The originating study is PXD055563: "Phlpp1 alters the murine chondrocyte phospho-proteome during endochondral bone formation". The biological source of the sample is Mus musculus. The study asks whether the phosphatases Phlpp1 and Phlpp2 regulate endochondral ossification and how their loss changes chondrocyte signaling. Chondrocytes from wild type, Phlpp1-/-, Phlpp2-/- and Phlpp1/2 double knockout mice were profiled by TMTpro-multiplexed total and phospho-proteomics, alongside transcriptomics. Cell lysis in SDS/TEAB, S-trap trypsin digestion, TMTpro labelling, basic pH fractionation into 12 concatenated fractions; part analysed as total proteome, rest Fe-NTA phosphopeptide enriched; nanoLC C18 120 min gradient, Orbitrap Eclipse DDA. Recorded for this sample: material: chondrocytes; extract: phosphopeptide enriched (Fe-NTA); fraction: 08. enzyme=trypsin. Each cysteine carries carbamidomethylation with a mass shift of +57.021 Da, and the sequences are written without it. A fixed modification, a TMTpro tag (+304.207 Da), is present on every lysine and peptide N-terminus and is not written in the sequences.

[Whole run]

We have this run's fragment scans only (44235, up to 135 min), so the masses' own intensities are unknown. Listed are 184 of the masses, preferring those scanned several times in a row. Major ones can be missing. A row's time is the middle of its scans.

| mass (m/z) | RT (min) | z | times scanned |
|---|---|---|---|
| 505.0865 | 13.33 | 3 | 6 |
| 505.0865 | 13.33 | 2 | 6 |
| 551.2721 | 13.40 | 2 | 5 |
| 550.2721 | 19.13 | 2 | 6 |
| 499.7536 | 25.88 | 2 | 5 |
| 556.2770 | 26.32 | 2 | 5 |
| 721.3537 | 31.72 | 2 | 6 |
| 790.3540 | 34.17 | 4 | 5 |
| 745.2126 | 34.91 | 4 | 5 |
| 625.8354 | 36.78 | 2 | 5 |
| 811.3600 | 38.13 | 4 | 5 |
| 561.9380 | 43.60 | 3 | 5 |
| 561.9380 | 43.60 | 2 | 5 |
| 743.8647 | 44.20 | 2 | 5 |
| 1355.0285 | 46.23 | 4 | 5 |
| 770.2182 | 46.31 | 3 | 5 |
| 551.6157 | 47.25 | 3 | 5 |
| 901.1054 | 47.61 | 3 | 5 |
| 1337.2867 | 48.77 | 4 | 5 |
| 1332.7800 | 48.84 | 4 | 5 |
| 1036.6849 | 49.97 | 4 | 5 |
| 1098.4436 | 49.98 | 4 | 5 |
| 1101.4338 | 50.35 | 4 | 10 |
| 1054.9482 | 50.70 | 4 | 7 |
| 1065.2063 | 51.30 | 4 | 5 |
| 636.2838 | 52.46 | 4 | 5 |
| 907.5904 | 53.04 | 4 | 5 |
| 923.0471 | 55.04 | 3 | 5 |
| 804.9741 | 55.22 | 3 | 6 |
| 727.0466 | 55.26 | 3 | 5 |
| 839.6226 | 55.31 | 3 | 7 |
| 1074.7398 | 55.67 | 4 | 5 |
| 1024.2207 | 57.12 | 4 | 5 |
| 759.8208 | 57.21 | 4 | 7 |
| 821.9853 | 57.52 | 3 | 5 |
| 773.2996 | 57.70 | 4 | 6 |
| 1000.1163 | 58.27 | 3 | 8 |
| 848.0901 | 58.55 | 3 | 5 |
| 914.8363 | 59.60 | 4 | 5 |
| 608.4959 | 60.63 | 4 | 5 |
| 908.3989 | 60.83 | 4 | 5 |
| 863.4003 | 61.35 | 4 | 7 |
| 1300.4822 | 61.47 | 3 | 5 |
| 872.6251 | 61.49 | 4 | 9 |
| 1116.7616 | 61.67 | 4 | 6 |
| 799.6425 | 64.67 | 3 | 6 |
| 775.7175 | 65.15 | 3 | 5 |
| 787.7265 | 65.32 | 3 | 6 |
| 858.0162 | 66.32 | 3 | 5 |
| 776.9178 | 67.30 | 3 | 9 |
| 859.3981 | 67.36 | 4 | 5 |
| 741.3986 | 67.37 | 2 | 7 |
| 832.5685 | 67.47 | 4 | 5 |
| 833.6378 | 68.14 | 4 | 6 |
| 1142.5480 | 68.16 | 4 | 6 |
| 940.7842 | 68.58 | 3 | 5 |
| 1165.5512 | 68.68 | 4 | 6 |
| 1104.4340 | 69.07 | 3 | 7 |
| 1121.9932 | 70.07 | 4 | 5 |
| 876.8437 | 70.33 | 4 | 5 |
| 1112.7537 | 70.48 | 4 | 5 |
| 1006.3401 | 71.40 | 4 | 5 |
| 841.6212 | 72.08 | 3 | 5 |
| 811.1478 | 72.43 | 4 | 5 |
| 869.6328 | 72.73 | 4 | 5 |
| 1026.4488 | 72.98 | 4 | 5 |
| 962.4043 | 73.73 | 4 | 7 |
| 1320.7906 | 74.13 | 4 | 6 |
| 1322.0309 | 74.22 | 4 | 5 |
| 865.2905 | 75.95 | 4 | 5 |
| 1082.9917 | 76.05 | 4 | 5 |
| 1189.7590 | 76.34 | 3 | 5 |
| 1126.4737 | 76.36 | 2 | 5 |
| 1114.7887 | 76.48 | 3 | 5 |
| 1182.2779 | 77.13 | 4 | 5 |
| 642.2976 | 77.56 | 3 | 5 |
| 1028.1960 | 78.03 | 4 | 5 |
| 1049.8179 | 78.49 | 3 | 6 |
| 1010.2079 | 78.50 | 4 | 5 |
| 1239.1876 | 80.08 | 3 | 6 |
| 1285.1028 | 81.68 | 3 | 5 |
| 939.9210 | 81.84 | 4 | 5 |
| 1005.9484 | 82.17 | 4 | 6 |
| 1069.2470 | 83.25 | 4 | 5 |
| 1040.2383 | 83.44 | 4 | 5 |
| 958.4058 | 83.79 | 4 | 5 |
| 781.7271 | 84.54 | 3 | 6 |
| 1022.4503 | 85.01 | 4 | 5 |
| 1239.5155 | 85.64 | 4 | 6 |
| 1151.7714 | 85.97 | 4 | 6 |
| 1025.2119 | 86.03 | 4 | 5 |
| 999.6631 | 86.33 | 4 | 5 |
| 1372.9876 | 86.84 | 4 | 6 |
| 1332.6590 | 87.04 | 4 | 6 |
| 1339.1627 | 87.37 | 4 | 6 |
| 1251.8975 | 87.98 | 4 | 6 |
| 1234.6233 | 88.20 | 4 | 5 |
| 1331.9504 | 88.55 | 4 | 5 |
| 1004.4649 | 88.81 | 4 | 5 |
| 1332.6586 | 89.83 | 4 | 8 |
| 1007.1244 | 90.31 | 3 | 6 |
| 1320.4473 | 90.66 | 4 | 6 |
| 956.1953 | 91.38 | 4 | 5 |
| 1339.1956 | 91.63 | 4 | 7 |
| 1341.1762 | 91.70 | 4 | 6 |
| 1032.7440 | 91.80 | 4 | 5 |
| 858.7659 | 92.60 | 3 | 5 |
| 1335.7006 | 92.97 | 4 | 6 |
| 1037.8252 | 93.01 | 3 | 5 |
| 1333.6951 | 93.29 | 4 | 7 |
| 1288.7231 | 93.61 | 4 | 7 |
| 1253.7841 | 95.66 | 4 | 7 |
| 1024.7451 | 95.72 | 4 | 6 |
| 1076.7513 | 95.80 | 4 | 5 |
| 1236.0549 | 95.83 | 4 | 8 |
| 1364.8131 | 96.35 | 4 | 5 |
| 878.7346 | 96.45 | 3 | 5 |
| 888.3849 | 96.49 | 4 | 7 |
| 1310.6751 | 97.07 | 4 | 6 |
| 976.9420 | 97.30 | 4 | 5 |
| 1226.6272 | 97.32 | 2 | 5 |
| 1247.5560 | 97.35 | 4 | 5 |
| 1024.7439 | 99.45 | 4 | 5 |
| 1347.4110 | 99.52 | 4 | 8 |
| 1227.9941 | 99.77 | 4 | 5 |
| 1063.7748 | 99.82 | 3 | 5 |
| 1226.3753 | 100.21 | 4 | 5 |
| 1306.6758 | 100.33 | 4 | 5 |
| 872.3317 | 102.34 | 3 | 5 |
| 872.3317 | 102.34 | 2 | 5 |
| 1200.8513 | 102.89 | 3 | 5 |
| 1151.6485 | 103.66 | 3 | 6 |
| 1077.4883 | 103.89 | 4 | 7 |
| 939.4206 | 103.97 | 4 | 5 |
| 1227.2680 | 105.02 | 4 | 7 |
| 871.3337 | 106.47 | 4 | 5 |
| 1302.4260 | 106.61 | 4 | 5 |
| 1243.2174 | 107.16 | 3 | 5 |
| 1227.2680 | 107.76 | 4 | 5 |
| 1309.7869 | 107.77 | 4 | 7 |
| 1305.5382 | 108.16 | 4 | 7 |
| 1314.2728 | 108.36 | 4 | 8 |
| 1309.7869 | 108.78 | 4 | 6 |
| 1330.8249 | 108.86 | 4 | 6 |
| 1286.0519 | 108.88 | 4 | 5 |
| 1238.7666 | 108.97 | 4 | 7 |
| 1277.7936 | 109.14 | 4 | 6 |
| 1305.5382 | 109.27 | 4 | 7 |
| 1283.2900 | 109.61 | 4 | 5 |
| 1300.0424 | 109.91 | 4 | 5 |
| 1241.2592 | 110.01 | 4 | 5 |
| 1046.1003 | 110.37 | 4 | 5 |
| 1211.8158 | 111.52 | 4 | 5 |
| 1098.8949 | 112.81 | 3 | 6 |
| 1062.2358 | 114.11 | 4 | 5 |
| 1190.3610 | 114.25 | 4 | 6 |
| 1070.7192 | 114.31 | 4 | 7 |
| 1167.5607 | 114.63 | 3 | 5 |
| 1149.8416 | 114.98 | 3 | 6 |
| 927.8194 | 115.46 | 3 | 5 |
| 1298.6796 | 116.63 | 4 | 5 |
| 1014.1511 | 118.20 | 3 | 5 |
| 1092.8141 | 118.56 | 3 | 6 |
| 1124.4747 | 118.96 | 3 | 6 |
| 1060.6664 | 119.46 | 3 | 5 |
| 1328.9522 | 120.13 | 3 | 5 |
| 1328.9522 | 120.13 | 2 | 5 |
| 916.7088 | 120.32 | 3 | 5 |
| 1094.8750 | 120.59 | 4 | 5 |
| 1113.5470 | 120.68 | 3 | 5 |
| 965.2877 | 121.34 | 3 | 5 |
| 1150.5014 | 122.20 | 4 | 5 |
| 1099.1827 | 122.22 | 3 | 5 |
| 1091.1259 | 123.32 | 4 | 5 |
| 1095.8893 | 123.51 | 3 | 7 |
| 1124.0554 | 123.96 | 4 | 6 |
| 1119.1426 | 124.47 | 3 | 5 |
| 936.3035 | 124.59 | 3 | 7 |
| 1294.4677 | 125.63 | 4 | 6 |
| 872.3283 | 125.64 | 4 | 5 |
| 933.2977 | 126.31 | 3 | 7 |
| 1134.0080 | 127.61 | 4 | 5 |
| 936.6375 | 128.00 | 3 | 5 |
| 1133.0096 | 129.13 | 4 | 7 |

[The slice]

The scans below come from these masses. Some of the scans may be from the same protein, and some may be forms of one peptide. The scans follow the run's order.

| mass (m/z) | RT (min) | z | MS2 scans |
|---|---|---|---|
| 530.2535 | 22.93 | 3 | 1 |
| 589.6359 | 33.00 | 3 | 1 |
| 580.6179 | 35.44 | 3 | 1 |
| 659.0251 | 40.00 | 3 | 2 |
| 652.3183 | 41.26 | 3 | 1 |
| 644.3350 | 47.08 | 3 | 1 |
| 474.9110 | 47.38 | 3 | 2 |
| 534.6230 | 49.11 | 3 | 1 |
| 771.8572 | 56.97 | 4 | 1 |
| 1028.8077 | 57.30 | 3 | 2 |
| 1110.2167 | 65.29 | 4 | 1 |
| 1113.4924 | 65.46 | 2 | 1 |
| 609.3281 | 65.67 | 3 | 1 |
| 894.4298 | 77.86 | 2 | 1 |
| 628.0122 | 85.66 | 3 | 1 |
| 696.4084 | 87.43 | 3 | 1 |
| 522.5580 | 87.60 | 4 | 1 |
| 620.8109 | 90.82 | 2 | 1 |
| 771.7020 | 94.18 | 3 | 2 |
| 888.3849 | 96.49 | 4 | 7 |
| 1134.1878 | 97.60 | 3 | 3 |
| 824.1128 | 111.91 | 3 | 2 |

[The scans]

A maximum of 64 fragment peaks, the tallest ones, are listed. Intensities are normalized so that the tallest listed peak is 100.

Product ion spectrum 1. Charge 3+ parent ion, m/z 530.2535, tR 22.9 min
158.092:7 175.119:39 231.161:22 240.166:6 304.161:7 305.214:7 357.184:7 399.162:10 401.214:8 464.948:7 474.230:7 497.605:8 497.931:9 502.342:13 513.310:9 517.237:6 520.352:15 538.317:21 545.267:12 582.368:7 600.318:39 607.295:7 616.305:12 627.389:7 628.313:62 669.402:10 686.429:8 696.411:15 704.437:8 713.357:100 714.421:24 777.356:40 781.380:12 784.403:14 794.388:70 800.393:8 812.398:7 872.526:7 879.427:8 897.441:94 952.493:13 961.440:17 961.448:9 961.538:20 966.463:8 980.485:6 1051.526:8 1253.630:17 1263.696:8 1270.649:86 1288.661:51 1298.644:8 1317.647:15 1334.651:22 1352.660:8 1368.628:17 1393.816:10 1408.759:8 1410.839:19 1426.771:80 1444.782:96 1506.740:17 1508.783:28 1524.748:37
Peak labels: 158.092 -> y1-NH3, 175.119 -> y1, 231.161 -> b1 2+, 304.161 -> y2, 305.214 -> cleaved tag, 474.230 -> y4-CH4SO, 545.267 -> y5-CH4SO, 600.318 -> a2, 616.305 -> y6-CH4SO, 627.389 -> b3-H3PO4, 628.313 -> b2, 713.357 -> y7-CH4SO, 714.421 -> b4-H3PO4, 777.356 -> y7, 784.403 -> a4, 794.388 -> b4-H2O, 800.393 -> y8-CH4SO, 812.398 -> b4, 897.441 -> y9-CH4SO, 952.493 -> a6, 961.440 -> y9, 980.485 -> b6, 1051.526 -> b7
Call: RS[Phospho]PSPAAM[Oxidation]SER
Confidence: 0.99
Source protein: VCP nuclear cofactor family member 1 (Vcf1, A2A6P4)

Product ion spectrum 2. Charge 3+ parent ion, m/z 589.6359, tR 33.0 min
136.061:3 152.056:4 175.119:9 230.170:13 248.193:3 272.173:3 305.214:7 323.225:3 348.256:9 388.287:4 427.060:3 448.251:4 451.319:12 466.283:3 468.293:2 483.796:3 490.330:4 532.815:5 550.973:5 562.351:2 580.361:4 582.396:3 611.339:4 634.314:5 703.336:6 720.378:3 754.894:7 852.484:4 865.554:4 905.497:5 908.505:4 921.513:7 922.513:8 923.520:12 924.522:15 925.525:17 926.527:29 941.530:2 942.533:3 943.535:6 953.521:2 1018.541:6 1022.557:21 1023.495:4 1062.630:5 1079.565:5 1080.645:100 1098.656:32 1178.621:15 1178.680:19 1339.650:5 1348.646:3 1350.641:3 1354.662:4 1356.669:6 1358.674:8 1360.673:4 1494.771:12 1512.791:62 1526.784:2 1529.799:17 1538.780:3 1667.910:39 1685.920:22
Peak labels: 175.119 -> y1, 305.214 -> cleaved tag, 448.251 -> y4, 483.796 -> b3 2+, 611.339 -> b6-H3PO4 2+, 634.314 -> y6, 703.336 -> y7-H3PO4, 1348.646 -> y9
Call: NKDS[Phospho]GEVSSR
Confidence: 0.90
Source protein: Calcium uptake protein 1, mitochondrial (Micu1, Q8VCX5)

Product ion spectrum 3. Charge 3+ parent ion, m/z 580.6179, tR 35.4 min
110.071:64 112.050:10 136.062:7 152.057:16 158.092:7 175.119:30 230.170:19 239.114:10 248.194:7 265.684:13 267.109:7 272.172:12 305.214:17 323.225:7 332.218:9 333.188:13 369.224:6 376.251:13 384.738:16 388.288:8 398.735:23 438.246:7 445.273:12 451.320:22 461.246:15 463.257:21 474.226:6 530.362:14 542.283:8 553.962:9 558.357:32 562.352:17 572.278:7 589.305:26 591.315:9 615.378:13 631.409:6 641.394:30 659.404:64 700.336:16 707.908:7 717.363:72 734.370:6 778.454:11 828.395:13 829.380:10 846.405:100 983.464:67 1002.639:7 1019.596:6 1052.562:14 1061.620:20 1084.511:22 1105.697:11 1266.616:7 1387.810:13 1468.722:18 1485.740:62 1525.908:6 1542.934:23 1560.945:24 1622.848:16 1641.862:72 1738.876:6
Peak labels: 110.071 -> immonium H, 158.092 -> y1-NH3, 175.119 -> y1, 239.114 -> int. TH, 267.109 -> int. HE, 305.214 -> cleaved tag, 333.188 -> y3, 376.251 -> b1, 398.735 -> b5-H3PO4 2+, 445.273 -> b2-H3PO4, 461.246 -> y4, 463.257 -> b6-H3PO4 2+, 558.357 -> b3-H3PO4, 572.278 -> y5-NH3, 589.305 -> y5, 591.315 -> b8-H3PO4 2+, 659.404 -> b4-H3PO4, 700.336 -> y6-NH3, 717.363 -> y6, 828.395 -> y7-H2O, 829.380 -> y7-NH3, 846.405 -> y7, 983.464 -> y8, 1084.511 -> y9, 1266.616 -> y11-H3PO4
Call: AS[Phospho]LTHEQQQSAR
Confidence: 0.99
Source protein: MICOS complex subunit Mic25 (Chchd6, Q91VN4)

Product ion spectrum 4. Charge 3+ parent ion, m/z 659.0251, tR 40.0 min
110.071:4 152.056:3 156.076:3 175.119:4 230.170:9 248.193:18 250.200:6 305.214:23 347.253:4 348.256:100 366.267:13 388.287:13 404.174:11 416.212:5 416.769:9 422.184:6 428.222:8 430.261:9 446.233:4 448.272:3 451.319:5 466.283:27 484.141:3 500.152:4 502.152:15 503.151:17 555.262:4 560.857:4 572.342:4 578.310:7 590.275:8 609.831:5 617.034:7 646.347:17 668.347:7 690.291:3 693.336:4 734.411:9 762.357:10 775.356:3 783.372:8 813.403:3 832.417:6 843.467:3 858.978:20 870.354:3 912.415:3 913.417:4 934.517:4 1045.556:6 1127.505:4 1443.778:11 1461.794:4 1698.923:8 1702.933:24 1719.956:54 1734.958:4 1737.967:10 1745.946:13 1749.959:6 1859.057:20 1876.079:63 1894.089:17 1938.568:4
Peak labels: 305.214 -> cleaved tag, 416.769 -> y4 2+, 451.319 -> y1, 572.342 -> y7-H3PO4 2+, 734.411 -> b4, 1045.556 -> b7-H3PO4
Call: SRADLES[Phospho]PQRK
Confidence: 0.90
Source protein: Krueppel-like factor 13 (Klf13, Q9JJZ6)

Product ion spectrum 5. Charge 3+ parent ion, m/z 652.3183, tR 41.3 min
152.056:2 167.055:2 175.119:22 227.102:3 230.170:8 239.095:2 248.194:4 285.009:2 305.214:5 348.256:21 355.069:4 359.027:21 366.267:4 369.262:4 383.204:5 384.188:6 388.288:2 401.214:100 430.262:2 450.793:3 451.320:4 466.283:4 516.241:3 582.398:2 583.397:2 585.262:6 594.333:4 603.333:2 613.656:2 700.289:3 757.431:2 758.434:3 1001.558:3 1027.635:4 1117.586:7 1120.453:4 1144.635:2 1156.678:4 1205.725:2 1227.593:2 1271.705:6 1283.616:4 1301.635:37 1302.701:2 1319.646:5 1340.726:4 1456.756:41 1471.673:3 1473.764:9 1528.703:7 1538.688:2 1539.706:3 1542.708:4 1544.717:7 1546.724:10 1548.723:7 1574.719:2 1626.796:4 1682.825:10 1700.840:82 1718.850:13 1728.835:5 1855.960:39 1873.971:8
Peak labels: 175.119 -> y1, 305.214 -> cleaved tag, 369.262 -> b1 2+, 383.204 -> y3-H2O, 384.188 -> y3-NH3, 401.214 -> y3, 450.793 -> b2 2+, 516.241 -> y4, 585.262 -> y5-H3PO4, 700.289 -> y6-H3PO4, 1120.453 -> y9-H3PO4, 1456.756 -> b7-H3PO4
Call: KYQEDS[Phospho]DPER
Confidence: 0.99
Source protein: RNA demethylase ALKBH5 (Alkbh5, Q3TSG4)

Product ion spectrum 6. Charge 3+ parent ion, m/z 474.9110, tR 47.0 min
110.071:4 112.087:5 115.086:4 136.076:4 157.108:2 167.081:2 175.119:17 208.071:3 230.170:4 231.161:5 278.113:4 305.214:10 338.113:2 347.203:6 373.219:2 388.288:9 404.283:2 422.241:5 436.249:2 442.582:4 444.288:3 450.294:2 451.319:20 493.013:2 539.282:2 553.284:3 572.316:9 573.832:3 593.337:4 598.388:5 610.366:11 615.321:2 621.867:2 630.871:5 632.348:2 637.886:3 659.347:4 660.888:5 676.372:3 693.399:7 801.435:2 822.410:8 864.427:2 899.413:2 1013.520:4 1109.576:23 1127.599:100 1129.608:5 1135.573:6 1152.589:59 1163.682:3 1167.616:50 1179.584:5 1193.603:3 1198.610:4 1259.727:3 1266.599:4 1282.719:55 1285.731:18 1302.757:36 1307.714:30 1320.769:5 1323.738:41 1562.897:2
Peak labels: -
Call: unassigned

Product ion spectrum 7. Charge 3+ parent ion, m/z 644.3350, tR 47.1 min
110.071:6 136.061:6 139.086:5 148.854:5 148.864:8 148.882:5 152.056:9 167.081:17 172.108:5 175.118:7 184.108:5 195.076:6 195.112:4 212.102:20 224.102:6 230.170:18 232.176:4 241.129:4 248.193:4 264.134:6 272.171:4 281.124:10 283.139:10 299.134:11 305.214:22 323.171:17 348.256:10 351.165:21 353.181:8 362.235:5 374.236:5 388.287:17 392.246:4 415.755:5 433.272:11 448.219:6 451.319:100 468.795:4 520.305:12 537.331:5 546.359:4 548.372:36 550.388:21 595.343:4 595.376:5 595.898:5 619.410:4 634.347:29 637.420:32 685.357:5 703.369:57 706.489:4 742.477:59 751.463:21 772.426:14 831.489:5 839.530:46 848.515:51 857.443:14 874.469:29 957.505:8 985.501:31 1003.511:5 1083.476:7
Peak labels: 184.108 -> int. PN-CO, 212.102 -> int. PN, 281.124 -> int. PNS-H2O, 283.139 -> int. PGQ, 299.134 -> int. PNS, 305.214 -> cleaved tag, 362.235 -> b1, 415.755 -> y5-H2O 2+, 433.272 -> b2, 451.319 -> y1, 520.305 -> b3, 550.388 -> y2, 619.410 -> y3-H2O, 634.347 -> b4, 637.420 -> y3, 703.369 -> b5-H3PO4, 751.463 -> y4, 831.489 -> y5-NH3, 848.515 -> y5, 857.443 -> b7-H3PO4, 985.501 -> b8-H3PO4, 1083.476 -> b8
Call: GASNS[Phospho]PGQPNSVK
Confidence: 0.99
Source protein: RNA-binding protein 25 (Rbm25, B2RY56)

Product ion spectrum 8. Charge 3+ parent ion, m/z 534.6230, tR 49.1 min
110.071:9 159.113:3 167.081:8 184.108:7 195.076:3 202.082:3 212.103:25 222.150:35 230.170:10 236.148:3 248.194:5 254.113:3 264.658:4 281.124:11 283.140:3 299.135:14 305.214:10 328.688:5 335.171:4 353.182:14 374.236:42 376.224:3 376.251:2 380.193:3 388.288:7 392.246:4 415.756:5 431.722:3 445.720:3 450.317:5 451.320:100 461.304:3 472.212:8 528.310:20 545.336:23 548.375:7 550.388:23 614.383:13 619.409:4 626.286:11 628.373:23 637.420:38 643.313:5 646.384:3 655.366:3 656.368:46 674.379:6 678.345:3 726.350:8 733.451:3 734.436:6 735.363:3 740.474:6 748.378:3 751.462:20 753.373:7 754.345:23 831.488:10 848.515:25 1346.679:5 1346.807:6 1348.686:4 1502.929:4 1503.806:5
Against scan 7, this peptide measures about 329.14 Da lighter. Shared peaks include that scan's y1, y2, y3, y4 and y5. Shifted by that mass: scan 7's b8 to 754.345 (b4 here).
Peak labels: 184.108 -> int. PN-CO, 202.082 -> int. NS, 212.103 -> int. PN, 281.124 -> int. PNS-H2O, 283.140 -> int. PGQ, 299.135 -> int. PNS, 305.214 -> cleaved tag, 380.193 -> int. PGQP, 415.756 -> y5-H2O 2+, 451.320 -> y1, 472.212 -> b1, 528.310 -> b3-H3PO4, 550.388 -> y2, 619.409 -> y3-H2O, 626.286 -> b3, 637.420 -> y3, 656.368 -> b4-H3PO4, 726.350 -> a4, 733.451 -> y4-H2O, 734.436 -> y4-NH3, 751.462 -> y4, 754.345 -> b4, 831.488 -> y5-NH3, 848.515 -> y5
Call: S[Phospho]PGQPNSVK
Confidence: 0.99
Source protein: RNA-binding protein 25 (Rbm25, B2RY56)

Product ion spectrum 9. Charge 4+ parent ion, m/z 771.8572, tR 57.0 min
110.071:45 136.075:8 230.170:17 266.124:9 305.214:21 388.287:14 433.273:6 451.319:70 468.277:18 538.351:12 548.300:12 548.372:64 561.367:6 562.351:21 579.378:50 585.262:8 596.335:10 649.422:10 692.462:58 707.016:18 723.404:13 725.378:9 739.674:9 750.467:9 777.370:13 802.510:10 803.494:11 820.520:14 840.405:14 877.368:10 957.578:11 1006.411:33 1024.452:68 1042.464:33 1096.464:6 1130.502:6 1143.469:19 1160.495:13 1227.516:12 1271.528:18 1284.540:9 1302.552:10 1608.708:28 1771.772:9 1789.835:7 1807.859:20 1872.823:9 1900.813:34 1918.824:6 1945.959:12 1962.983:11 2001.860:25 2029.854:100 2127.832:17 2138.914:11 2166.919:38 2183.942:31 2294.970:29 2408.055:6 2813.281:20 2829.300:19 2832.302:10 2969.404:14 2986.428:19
Peak labels: 110.071 -> immonium H, 136.075 -> immonium Y, 266.124 -> int. HQ, 305.214 -> cleaved tag, 451.319 -> y1, 468.277 -> b1, 561.367 -> y2-H2O, 562.351 -> y2-NH3, 579.378 -> y2, 596.335 -> b2, 692.462 -> y3, 725.378 -> b3, 802.510 -> y4-H2O, 803.494 -> y4-NH3, 820.520 -> y4, 840.405 -> b4, 957.578 -> y5, 1024.452 -> b6-H2O, 1042.464 -> b6, 1608.708 -> b11-H3PO4, 1771.772 -> b12-H3PO4, 1900.813 -> b13-H3PO4, 2029.854 -> b14-H3PO4, 2127.832 -> b14, 2166.919 -> b15-H3PO4, 2294.970 -> b16-H3PO4, 2408.055 -> b17-H3PO4
Call: YQEDSDPERS[Phospho]DYEEHQLQK
Confidence: 0.70
Lower-ranked matches: YQEDS[Phospho]DPERSDYEEHQLQK (0.30)
The peaks do not settle the modification site.
Source protein: RNA demethylase ALKBH5 (Alkbh5, Q3TSG4)

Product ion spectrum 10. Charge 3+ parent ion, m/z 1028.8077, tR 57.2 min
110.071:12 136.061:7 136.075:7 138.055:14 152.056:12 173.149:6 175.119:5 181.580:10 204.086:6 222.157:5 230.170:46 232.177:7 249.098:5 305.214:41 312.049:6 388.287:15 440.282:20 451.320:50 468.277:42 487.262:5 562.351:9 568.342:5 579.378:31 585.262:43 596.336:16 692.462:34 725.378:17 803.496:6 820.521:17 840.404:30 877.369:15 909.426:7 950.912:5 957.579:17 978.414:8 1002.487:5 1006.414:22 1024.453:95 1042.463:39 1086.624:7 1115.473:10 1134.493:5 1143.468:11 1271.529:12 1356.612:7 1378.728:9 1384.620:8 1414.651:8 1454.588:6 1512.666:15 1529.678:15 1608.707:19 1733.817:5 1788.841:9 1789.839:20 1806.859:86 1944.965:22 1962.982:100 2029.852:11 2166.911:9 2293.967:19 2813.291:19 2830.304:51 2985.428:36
Peak labels: 110.071 -> immonium H, 136.075 -> immonium Y, 305.214 -> cleaved tag, 440.282 -> a1, 451.320 -> y1, 468.277 -> b1, 562.351 -> y2-NH3, 568.342 -> a2, 579.378 -> y2, 596.336 -> b2, 692.462 -> y3, 725.378 -> b3, 803.496 -> y4-NH3, 820.521 -> y4, 840.404 -> b4, 909.426 -> b5-H2O, 950.912 -> b13-H3PO4 2+, 957.579 -> y5, 1024.453 -> b6-H2O, 1042.463 -> b6, 1086.624 -> y6, 1378.728 -> y8, 1608.707 -> b11-H3PO4, 1944.965 -> y13-H3PO4, 2029.852 -> b14-H3PO4, 2166.911 -> b15-H3PO4
Call: YQEDSDPERS[Phospho]DYEEHQLQK
Confidence: 0.75
Lower-ranked matches: YQEDS[Phospho]DPERSDYEEHQLQK (0.25)
The peaks do not settle the modification site.
Source protein: RNA demethylase ALKBH5 (Alkbh5, Q3TSG4)

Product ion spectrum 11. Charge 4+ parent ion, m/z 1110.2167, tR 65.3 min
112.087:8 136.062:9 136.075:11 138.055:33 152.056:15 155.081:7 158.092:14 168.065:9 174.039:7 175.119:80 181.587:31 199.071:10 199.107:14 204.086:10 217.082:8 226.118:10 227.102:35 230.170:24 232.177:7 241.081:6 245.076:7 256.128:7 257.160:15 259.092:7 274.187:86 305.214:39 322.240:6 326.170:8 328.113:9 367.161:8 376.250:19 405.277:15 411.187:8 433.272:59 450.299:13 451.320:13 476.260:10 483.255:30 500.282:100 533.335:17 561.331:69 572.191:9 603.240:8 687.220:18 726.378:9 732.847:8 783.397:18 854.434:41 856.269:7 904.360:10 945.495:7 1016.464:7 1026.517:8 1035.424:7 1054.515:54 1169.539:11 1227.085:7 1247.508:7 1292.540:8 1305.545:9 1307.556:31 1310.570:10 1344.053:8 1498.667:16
Peak labels: -
Call: no confident match

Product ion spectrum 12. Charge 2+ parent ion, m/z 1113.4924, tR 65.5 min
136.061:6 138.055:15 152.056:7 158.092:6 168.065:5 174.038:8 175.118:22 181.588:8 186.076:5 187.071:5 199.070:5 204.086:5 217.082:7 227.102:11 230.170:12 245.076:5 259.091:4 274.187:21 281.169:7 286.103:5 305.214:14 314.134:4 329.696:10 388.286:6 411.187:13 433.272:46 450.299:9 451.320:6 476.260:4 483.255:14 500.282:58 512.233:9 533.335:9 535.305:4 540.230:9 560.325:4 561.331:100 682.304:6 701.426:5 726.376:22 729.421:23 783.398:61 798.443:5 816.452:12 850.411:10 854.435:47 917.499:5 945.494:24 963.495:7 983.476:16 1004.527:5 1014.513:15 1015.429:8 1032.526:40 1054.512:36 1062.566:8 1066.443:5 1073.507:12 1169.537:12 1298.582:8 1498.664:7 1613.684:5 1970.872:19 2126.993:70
Peak labels: 158.092 -> y1-NH3, 175.118 -> y1, 305.214 -> cleaved tag, 535.305 -> b2, 850.411 -> b5, 963.495 -> b6, 1062.566 -> b7, 1066.443 -> y9-H3PO4
Call: TEEGEIVYS[Phospho]AEESENR
Confidence: 0.45
Lower-ranked matches: TEEGEIVYSAEES[Phospho]ENR (0.40)
The peaks do not settle the modification site.
Source protein: Heterogeneous nuclear ribonucleoprotein L-like (Hnrnpll, V9GXB6)

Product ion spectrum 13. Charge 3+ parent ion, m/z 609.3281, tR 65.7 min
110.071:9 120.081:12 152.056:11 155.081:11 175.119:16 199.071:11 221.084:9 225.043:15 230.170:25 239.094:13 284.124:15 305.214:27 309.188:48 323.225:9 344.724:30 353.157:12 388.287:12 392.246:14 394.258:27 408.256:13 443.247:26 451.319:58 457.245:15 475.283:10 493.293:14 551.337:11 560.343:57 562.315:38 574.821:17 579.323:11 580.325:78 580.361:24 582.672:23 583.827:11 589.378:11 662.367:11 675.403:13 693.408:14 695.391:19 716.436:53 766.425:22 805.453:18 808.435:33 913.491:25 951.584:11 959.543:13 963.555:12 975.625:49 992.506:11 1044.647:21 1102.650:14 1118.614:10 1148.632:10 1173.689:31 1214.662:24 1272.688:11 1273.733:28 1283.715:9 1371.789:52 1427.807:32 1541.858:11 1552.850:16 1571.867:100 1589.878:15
Peak labels: 120.081 -> immonium F, 305.214 -> cleaved tag, 309.188 -> b3-H3PO4 2+, 408.256 -> b5-H3PO4 2+, 451.319 -> y1, 457.245 -> b5 2+, 574.821 -> b8-H3PO4 2+, 580.361 -> y2, 695.391 -> y3, 716.436 -> b4-H3PO4, 766.425 -> y4, 913.491 -> prec 2+, 1148.632 -> b8-H3PO4
Call: RSS[Phospho]VVFADEK
Confidence: 0.80
Lower-ranked matches: RS[Phospho]SVVFADEK (0.20)
The peaks do not settle the modification site.
Source protein: Dedicator of cytokinesis protein 2 (Dock2, Q8C3J5)

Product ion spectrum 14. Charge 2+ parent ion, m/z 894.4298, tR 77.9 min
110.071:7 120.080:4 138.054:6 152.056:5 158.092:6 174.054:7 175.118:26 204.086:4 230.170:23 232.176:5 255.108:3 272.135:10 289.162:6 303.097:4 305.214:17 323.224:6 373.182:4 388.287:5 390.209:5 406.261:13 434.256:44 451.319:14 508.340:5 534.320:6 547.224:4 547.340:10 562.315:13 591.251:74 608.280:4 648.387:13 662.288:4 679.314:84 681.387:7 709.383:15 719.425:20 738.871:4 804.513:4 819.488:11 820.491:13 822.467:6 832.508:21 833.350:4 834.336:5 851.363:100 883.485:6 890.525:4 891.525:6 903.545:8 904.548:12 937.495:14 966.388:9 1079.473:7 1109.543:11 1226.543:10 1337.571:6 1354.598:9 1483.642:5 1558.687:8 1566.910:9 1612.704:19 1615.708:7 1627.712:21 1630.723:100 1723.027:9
Peak labels: 120.080 -> immonium F, 158.092 -> y1-NH3, 175.118 -> y1, 272.135 -> y2-NH3, 289.162 -> y2, 305.214 -> cleaved tag, 373.182 -> y3-NH3, 390.209 -> y3, 406.261 -> a1, 434.256 -> b1, 534.320 -> a2, 562.315 -> b2, 591.251 -> y4-NH3, 608.280 -> y4, 662.288 -> y5-NH3, 679.314 -> y5, 681.387 -> a3, 709.383 -> b3, 822.467 -> b4, 833.350 -> y7-H2O, 834.336 -> y7-NH3, 851.363 -> y7, 937.495 -> b5, 966.388 -> y8, 1079.473 -> y9, 1109.543 -> b7, 1226.543 -> y10, 1337.571 -> y11-NH3, 1354.598 -> y11
Call: EQFLDGDAW[Dioxidation]TNR
Confidence: 0.90
Source protein: Calreticulin (Calr, P14211)

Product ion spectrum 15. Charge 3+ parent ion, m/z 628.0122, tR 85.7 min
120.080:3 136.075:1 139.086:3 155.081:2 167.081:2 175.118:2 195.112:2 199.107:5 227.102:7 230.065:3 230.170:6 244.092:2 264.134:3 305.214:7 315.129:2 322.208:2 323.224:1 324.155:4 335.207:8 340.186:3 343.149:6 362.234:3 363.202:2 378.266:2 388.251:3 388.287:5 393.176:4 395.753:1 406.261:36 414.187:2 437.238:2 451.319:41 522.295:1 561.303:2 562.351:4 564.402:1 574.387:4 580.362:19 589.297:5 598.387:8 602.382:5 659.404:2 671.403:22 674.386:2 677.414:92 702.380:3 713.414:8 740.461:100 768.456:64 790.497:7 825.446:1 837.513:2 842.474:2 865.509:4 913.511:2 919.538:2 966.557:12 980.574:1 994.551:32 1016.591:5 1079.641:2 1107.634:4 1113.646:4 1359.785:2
Peak labels: 195.112 -> int. PP, 199.107 -> int. PE-CO, 227.102 -> int. PE, 305.214 -> cleaved tag, 324.155 -> int. PPE, 340.186 -> int. PEL, 378.266 -> a1, 395.753 -> y4 2+, 406.261 -> b1, 437.238 -> int. PPEL, 451.319 -> y1, 562.351 -> y2-H2O, 574.387 -> a3, 580.362 -> y2, 602.382 -> b3, 659.404 -> y3-H2O, 671.403 -> b4-H3PO4, 677.414 -> y3, 768.456 -> b5-H3PO4, 790.497 -> y4, 865.509 -> b6-H3PO4, 919.538 -> y5, 994.551 -> b7-H3PO4, 1016.591 -> y6, 1107.634 -> b8-H3PO4, 1113.646 -> y7
Call: TPVS[Phospho]PPELPEK
Confidence: 0.99
Source protein: EEF1A lysine methyltransferase 4 (Eef1akmt4, P0DPE0) (or a close relative)

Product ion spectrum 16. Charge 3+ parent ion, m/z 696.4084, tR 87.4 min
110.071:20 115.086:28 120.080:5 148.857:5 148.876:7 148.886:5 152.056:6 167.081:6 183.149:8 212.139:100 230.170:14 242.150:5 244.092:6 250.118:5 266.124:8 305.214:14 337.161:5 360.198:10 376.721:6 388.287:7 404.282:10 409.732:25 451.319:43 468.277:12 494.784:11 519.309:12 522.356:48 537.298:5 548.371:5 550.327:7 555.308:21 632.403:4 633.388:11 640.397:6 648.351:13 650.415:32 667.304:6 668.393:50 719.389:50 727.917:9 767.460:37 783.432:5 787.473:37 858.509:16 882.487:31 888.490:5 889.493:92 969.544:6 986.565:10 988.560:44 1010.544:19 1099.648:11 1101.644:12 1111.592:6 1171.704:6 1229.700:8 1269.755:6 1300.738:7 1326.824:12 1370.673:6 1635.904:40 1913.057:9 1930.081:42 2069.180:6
Peak labels: 110.071 -> immonium H, 242.150 -> int. LQ, 266.124 -> int. HQ, 305.214 -> cleaved tag, 337.161 -> int. QAH, 404.282 -> b1, 451.319 -> y1, 519.309 -> b2, 522.356 -> y2, 550.327 -> y7 2+, 632.403 -> y3-H2O, 633.388 -> y3-NH3, 648.351 -> b3, 650.415 -> y3, 719.389 -> b4, 783.432 -> b12 2+, 787.473 -> y4, 858.509 -> y5, 889.493 -> b6, 969.544 -> y6-NH3, 986.565 -> y6, 988.560 -> b7, 1099.648 -> y7, 1101.644 -> b8, 1229.700 -> b9, 1269.755 -> y9, 1300.738 -> b10
Call: VDEAVAVLQAHQAK
Confidence: 0.99
Source protein: Polyadenylate-binding protein 1 (Pabpc1, P29341)

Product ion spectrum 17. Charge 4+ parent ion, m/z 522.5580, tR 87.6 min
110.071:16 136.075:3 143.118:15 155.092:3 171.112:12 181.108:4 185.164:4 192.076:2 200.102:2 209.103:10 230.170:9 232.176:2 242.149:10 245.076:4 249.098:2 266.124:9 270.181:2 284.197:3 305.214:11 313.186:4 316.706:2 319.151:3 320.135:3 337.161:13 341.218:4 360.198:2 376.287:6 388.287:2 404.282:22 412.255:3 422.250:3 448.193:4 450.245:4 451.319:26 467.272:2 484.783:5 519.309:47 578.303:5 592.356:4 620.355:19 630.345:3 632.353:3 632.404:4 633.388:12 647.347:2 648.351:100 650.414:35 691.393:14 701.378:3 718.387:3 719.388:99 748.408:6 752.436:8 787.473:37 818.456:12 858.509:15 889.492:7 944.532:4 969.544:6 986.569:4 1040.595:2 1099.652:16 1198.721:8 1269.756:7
The same neutral mass as scan 16, in a different charge state and at about the same time. The peaks in common include scan 16's b6, y1, y3, y4, y5, y6, y7 and y9.
Peak labels: 110.071 -> immonium H, 143.118 -> int. AV-CO, 171.112 -> int. AV, 181.108 -> int. AH-CO, 200.102 -> int. QA, 209.103 -> int. AH, 242.149 -> int. LQ, 245.076 -> int. DE, 266.124 -> int. HQ, 270.181 -> int. VAV, 284.197 -> int. AVL, 305.214 -> cleaved tag, 313.186 -> int. LQA, 337.161 -> int. QAH, 341.218 -> int. VLQ, 376.287 -> a1, 404.282 -> b1, 412.255 -> int. AVLQ, 450.245 -> int. LQAH, 451.319 -> y1, 519.309 -> b2, 620.355 -> a3, 630.345 -> b3-H2O, 632.404 -> y3-H2O, 633.388 -> y3-NH3, 648.351 -> b3, 650.414 -> y3, 691.393 -> a4, 701.378 -> b4-H2O, 719.388 -> b4, 787.473 -> y4, 818.456 -> b5, 858.509 -> y5, 889.492 -> b6, 969.544 -> y6-NH3, 986.569 -> y6, 1099.652 -> y7, 1198.721 -> y8, 1269.756 -> y9
Call: VDEAVAVLQAHQAK
Confidence: 0.99
Source protein: Polyadenylate-binding protein 1 (Pabpc1, P29341)

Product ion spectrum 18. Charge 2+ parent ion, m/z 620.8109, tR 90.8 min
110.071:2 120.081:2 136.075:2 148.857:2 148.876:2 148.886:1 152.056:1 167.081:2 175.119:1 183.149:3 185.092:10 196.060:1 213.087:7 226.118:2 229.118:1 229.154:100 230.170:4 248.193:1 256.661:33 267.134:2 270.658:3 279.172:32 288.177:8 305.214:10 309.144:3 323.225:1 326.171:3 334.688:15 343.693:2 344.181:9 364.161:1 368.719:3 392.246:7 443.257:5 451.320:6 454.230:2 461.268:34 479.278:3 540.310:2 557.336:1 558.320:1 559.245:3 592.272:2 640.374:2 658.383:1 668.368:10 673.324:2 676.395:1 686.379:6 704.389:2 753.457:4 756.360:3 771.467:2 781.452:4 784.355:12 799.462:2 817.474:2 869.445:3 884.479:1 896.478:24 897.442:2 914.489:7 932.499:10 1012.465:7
Peak labels: 185.092 -> int. DP-CO, 213.087 -> int. DP, 226.118 -> int. PQ, 229.118 -> int. LD, 229.154 -> y2, 305.214 -> cleaved tag, 326.171 -> y3-H2O, 344.181 -> y3, 392.246 -> b1, 454.230 -> int. PQLD, 461.268 -> b2-H3PO4, 558.320 -> b3-H3PO4, 559.245 -> b2, 686.379 -> b4-H3PO4, 756.360 -> a4, 784.355 -> b4, 799.462 -> b5-H3PO4, 869.445 -> a5, 897.442 -> b5, 914.489 -> b6-H3PO4, 1012.465 -> b6
Call: SS[Phospho]PQLDPL
Confidence: 0.99
Source protein: Protein LSM14 homolog A (Lsm14a, Q8K2F8)

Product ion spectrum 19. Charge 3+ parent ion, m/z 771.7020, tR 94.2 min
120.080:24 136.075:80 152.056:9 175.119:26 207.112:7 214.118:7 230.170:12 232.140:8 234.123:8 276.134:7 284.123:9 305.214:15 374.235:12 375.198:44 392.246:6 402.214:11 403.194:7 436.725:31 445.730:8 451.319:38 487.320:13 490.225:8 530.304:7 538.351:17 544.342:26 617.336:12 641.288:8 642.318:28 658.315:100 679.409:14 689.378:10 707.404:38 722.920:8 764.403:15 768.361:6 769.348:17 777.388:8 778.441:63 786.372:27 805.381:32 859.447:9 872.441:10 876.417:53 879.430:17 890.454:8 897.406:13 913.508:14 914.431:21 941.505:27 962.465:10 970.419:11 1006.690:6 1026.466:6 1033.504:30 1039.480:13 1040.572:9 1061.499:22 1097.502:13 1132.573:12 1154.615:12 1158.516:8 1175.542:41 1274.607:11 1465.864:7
Peak labels: 120.080 -> immonium F, 136.075 -> immonium Y, 175.119 -> y1, 214.118 -> int. VN, 276.134 -> int. FQ, 284.123 -> int. PAD, 305.214 -> cleaved tag, 375.198 -> y3, 487.320 -> b2-H3PO4, 490.225 -> y4, 544.342 -> b3-H3PO4, 641.288 -> y6-NH3, 642.318 -> b3, 658.315 -> y6, 707.404 -> b4-H3PO4, 768.361 -> y7-H2O, 769.348 -> y7-NH3, 777.388 -> a4, 778.441 -> b5-H3PO4, 786.372 -> y7, 805.381 -> b4, 876.417 -> b5, 897.406 -> y8-NH3, 914.431 -> y8, 941.505 -> b6-H3PO4, 1039.480 -> b6, 1040.572 -> b7-H3PO4, 1061.499 -> y9, 1154.615 -> b8-H3PO4, 1158.516 -> y10-NH3, 1175.542 -> y10, 1274.607 -> y11
Call: S[Phospho]LGYAYVNFQQPADAER
Confidence: 0.99
Source protein: Polyadenylate-binding protein 1 (Pabpc1, P29341)

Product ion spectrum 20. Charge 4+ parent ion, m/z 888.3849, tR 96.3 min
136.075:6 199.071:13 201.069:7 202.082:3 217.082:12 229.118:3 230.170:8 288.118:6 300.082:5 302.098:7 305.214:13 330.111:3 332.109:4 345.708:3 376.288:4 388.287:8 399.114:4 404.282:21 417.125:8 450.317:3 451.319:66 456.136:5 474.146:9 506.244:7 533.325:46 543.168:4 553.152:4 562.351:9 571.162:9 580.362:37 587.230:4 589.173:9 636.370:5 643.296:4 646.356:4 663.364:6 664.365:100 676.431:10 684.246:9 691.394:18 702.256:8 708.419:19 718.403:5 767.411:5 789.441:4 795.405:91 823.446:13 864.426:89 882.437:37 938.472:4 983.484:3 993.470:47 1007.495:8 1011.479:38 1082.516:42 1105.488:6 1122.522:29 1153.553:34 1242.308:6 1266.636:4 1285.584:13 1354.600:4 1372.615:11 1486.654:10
Peak labels: 136.075 -> immonium Y, 199.071 -> int. SE-H2O, 202.082 -> int. NS, 217.082 -> int. SE, 229.118 -> int. DL, 288.118 -> int. SEA, 302.098 -> int. N[Deamidated]GE, 305.214 -> cleaved tag, 345.708 -> y3-H2O 2+, 376.288 -> a1, 404.282 -> b1, 417.125 -> int. N[Deamidated]GED, 451.319 -> y1, 533.325 -> b2, 562.351 -> y2-H2O, 580.362 -> y2, 636.370 -> a3, 643.296 -> y8-H3PO4 2+, 646.356 -> b3-H2O, 664.365 -> b3, 691.394 -> y3-NH3, 708.419 -> y3, 767.411 -> a4, 795.405 -> b4, 823.446 -> y4, 864.426 -> b5-H2O, 882.437 -> b5, 938.472 -> y5, 983.484 -> a6, 993.470 -> b6-H2O, 1007.495 -> y6-H3PO4, 1011.479 -> b6, 1082.516 -> b7, 1122.522 -> y7-H3PO4, 1153.553 -> b8, 1266.636 -> b9, 1285.584 -> y8-H3PO4, 1372.615 -> y9-H3PO4, 1486.654 -> y10-H3PO4
Call: VEMMSEAALNGN[Deamidated]GEDLNSYDS[Phospho]DDQEK
Confidence: 0.45
Lower-ranked matches: VEMMSEAALN[Deamidated]GNGEDLNSYDS[Phospho]DDQEK (0.45)
Source protein: CAP-Gly domain-containing linker protein 1 (Clip1, Q922J3)

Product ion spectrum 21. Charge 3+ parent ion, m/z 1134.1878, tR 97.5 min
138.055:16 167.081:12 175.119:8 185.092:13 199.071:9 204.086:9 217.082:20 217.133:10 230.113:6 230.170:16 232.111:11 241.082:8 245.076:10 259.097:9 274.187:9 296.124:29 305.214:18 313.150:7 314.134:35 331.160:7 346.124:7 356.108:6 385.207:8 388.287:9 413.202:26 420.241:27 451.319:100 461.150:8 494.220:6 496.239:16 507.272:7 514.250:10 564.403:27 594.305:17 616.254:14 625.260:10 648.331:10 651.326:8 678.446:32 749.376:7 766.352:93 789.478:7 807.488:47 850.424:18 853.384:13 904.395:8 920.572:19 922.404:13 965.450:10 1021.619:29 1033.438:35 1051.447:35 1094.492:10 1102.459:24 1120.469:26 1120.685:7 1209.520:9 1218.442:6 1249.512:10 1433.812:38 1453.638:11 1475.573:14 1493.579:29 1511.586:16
Peak labels: 167.081 -> int. PS-H2O, 185.092 -> int. PS, 199.071 -> int. ES-H2O, 217.082 -> int. ES, 245.076 -> int. ED, 296.124 -> int. PSE-H2O, 305.214 -> cleaved tag, 314.134 -> int. PSE, 346.124 -> int. ESE, 413.202 -> int. VPSE, 420.241 -> b1, 451.319 -> y1, 461.150 -> int. SEED, 507.272 -> b2, 514.250 -> int. PSEVT, 564.403 -> y2, 594.305 -> b3, 651.326 -> b4, 678.446 -> y3, 766.352 -> b5, 789.478 -> y4-H2O, 807.488 -> y4, 853.384 -> b6, 920.572 -> y5, 922.404 -> b7-H3PO4, 1021.619 -> y6, 1051.447 -> b8-H3PO4, 1120.685 -> y7, 1218.442 -> b9-H2O, 1433.812 -> y10, 1511.586 -> b12-H3PO4
Call: DSSGDSS[Phospho]ESEEDVCVPSEVTIENIK
Confidence: 0.95
Source protein: NOP protein chaperone 1 (Nopchap1, Q9CX66)

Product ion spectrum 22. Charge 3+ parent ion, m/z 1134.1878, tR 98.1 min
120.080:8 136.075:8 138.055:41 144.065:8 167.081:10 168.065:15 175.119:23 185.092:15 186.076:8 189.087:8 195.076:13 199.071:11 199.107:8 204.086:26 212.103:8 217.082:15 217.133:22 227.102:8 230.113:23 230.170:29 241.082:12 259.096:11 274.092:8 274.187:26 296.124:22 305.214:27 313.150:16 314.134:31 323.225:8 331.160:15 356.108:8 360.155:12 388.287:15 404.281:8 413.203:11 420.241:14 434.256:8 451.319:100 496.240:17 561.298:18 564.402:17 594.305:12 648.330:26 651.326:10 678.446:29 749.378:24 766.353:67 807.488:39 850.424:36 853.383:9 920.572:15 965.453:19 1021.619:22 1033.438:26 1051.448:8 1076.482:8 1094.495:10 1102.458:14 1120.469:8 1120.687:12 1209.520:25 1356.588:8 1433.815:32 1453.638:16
Same precursor as scan 21. Recurring here: scan 21's y1, y2, y3, y4, y5, y6, y7 and y10.
Peak labels: 296.124 -> int. PSE-H2O, 305.214 -> cleaved tag, 314.134 -> int. PSE, 413.203 -> int. VPSE, 420.241 -> b1, 451.319 -> y1, 564.402 -> y2, 594.305 -> b3, 651.326 -> b4, 678.446 -> y3, 766.353 -> b5, 807.488 -> y4, 853.383 -> b6, 920.572 -> y5, 1021.619 -> y6, 1051.448 -> b8-H3PO4, 1120.687 -> y7, 1433.815 -> y10
Call: DSSGDSS[Phospho]ESEEDVCVPSEVTIENIK
Confidence: 0.80
Lower-ranked matches: DSSGDSSES[Phospho]EEDVCVPSEVTIENIK (0.15)
The peaks do not settle the modification site.
Source protein: NOP protein chaperone 1 (Nopchap1, Q9CX66)

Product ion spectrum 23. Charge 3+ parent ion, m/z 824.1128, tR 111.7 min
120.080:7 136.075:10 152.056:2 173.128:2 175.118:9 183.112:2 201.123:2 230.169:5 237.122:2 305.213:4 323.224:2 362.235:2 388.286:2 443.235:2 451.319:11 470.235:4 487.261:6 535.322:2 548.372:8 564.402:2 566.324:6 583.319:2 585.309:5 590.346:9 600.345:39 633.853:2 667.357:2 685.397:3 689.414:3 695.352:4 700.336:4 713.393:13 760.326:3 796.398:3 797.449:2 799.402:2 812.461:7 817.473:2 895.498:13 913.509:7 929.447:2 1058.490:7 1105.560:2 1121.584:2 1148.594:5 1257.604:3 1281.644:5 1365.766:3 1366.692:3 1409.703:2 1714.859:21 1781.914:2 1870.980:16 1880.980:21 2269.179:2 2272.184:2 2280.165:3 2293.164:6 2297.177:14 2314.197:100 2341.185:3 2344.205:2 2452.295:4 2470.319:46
Peak labels: -
Call: not identified

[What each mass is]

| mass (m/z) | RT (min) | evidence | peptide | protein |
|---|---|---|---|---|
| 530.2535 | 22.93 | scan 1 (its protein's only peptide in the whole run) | RS[Phospho]PSPAAM[Oxidation]SER | Vcf1 (rests on one peptide) |
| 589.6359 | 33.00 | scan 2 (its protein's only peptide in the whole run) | NKDS[Phospho]GEVSSR | Micu1 (rests on one peptide) |
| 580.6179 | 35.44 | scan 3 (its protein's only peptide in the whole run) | AS[Phospho]LTHEQQQSAR | Chchd6 (rests on one peptide) |
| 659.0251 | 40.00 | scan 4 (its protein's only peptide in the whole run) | SRADLES[Phospho]PQRK | Klf13 (rests on one peptide) |
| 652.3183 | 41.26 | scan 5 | KYQEDS[Phospho]DPER | Alkbh5 |
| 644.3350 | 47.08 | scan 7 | GASNS[Phospho]PGQPNSVK | Rbm25 |
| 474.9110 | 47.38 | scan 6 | unassigned | - |
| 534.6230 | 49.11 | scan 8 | S[Phospho]PGQPNSVK | Rbm25 |
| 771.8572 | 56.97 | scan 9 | YQEDSDPERS[Phospho]DYEEHQLQK (site uncertain) | Alkbh5 |
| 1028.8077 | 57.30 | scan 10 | YQEDSDPERS[Phospho]DYEEHQLQK (site uncertain) | Alkbh5 |
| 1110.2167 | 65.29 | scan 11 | unassigned | - |
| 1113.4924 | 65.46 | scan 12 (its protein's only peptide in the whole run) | TEEGEIVYS[Phospho]AEESENR (site uncertain) | Hnrnpll (rests on one peptide) |
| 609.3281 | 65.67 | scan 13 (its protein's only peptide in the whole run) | RSS[Phospho]VVFADEK (site uncertain) | Dock2 (rests on one peptide) |
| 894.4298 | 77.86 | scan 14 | EQFLDGDAW[Dioxidation]TNR | Calr |
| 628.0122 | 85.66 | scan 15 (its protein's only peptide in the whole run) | TPVS[Phospho]PPELPEK | Eef1akmt4 (or a close relative) (rests on one peptide) |
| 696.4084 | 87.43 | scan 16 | VDEAVAVLQAHQAK | Pabpc1 |
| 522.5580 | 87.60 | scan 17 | VDEAVAVLQAHQAK | Pabpc1 |
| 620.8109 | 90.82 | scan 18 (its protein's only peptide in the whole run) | SS[Phospho]PQLDPL | Lsm14a (rests on one peptide) |
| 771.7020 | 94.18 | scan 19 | S[Phospho]LGYAYVNFQQPADAER | Pabpc1 |
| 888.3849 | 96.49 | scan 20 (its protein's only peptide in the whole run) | VEMMSEAALNGN[Deamidated]GEDLNSYDS[Phospho]DDQEK (uncertain) | Clip1 (rests on one peptide) |
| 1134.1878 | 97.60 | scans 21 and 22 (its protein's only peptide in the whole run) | DSSGDSS[Phospho]ESEEDVCVPSEVTIENIK | Nopchap1 (rests on one peptide) |
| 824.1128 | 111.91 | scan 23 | unassigned | - |

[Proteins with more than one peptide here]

- Scans 5, 9 and 10: 2 peptides of RNA demethylase ALKBH5 (Alkbh5, Q3TSG4). These scans cover residues 60-79 of its 395 residues.
- Scans 7 and 8: 2 peptides of RNA-binding protein 25 (Rbm25, B2RY56). These scans cover residues 668-680 of its 838 residues.
- Scans 16, 17 and 19: 2 peptides of Polyadenylate-binding protein 1 (Pabpc1, P29341). These scans cover residues 51-67 and 607-620 of its 636 residues.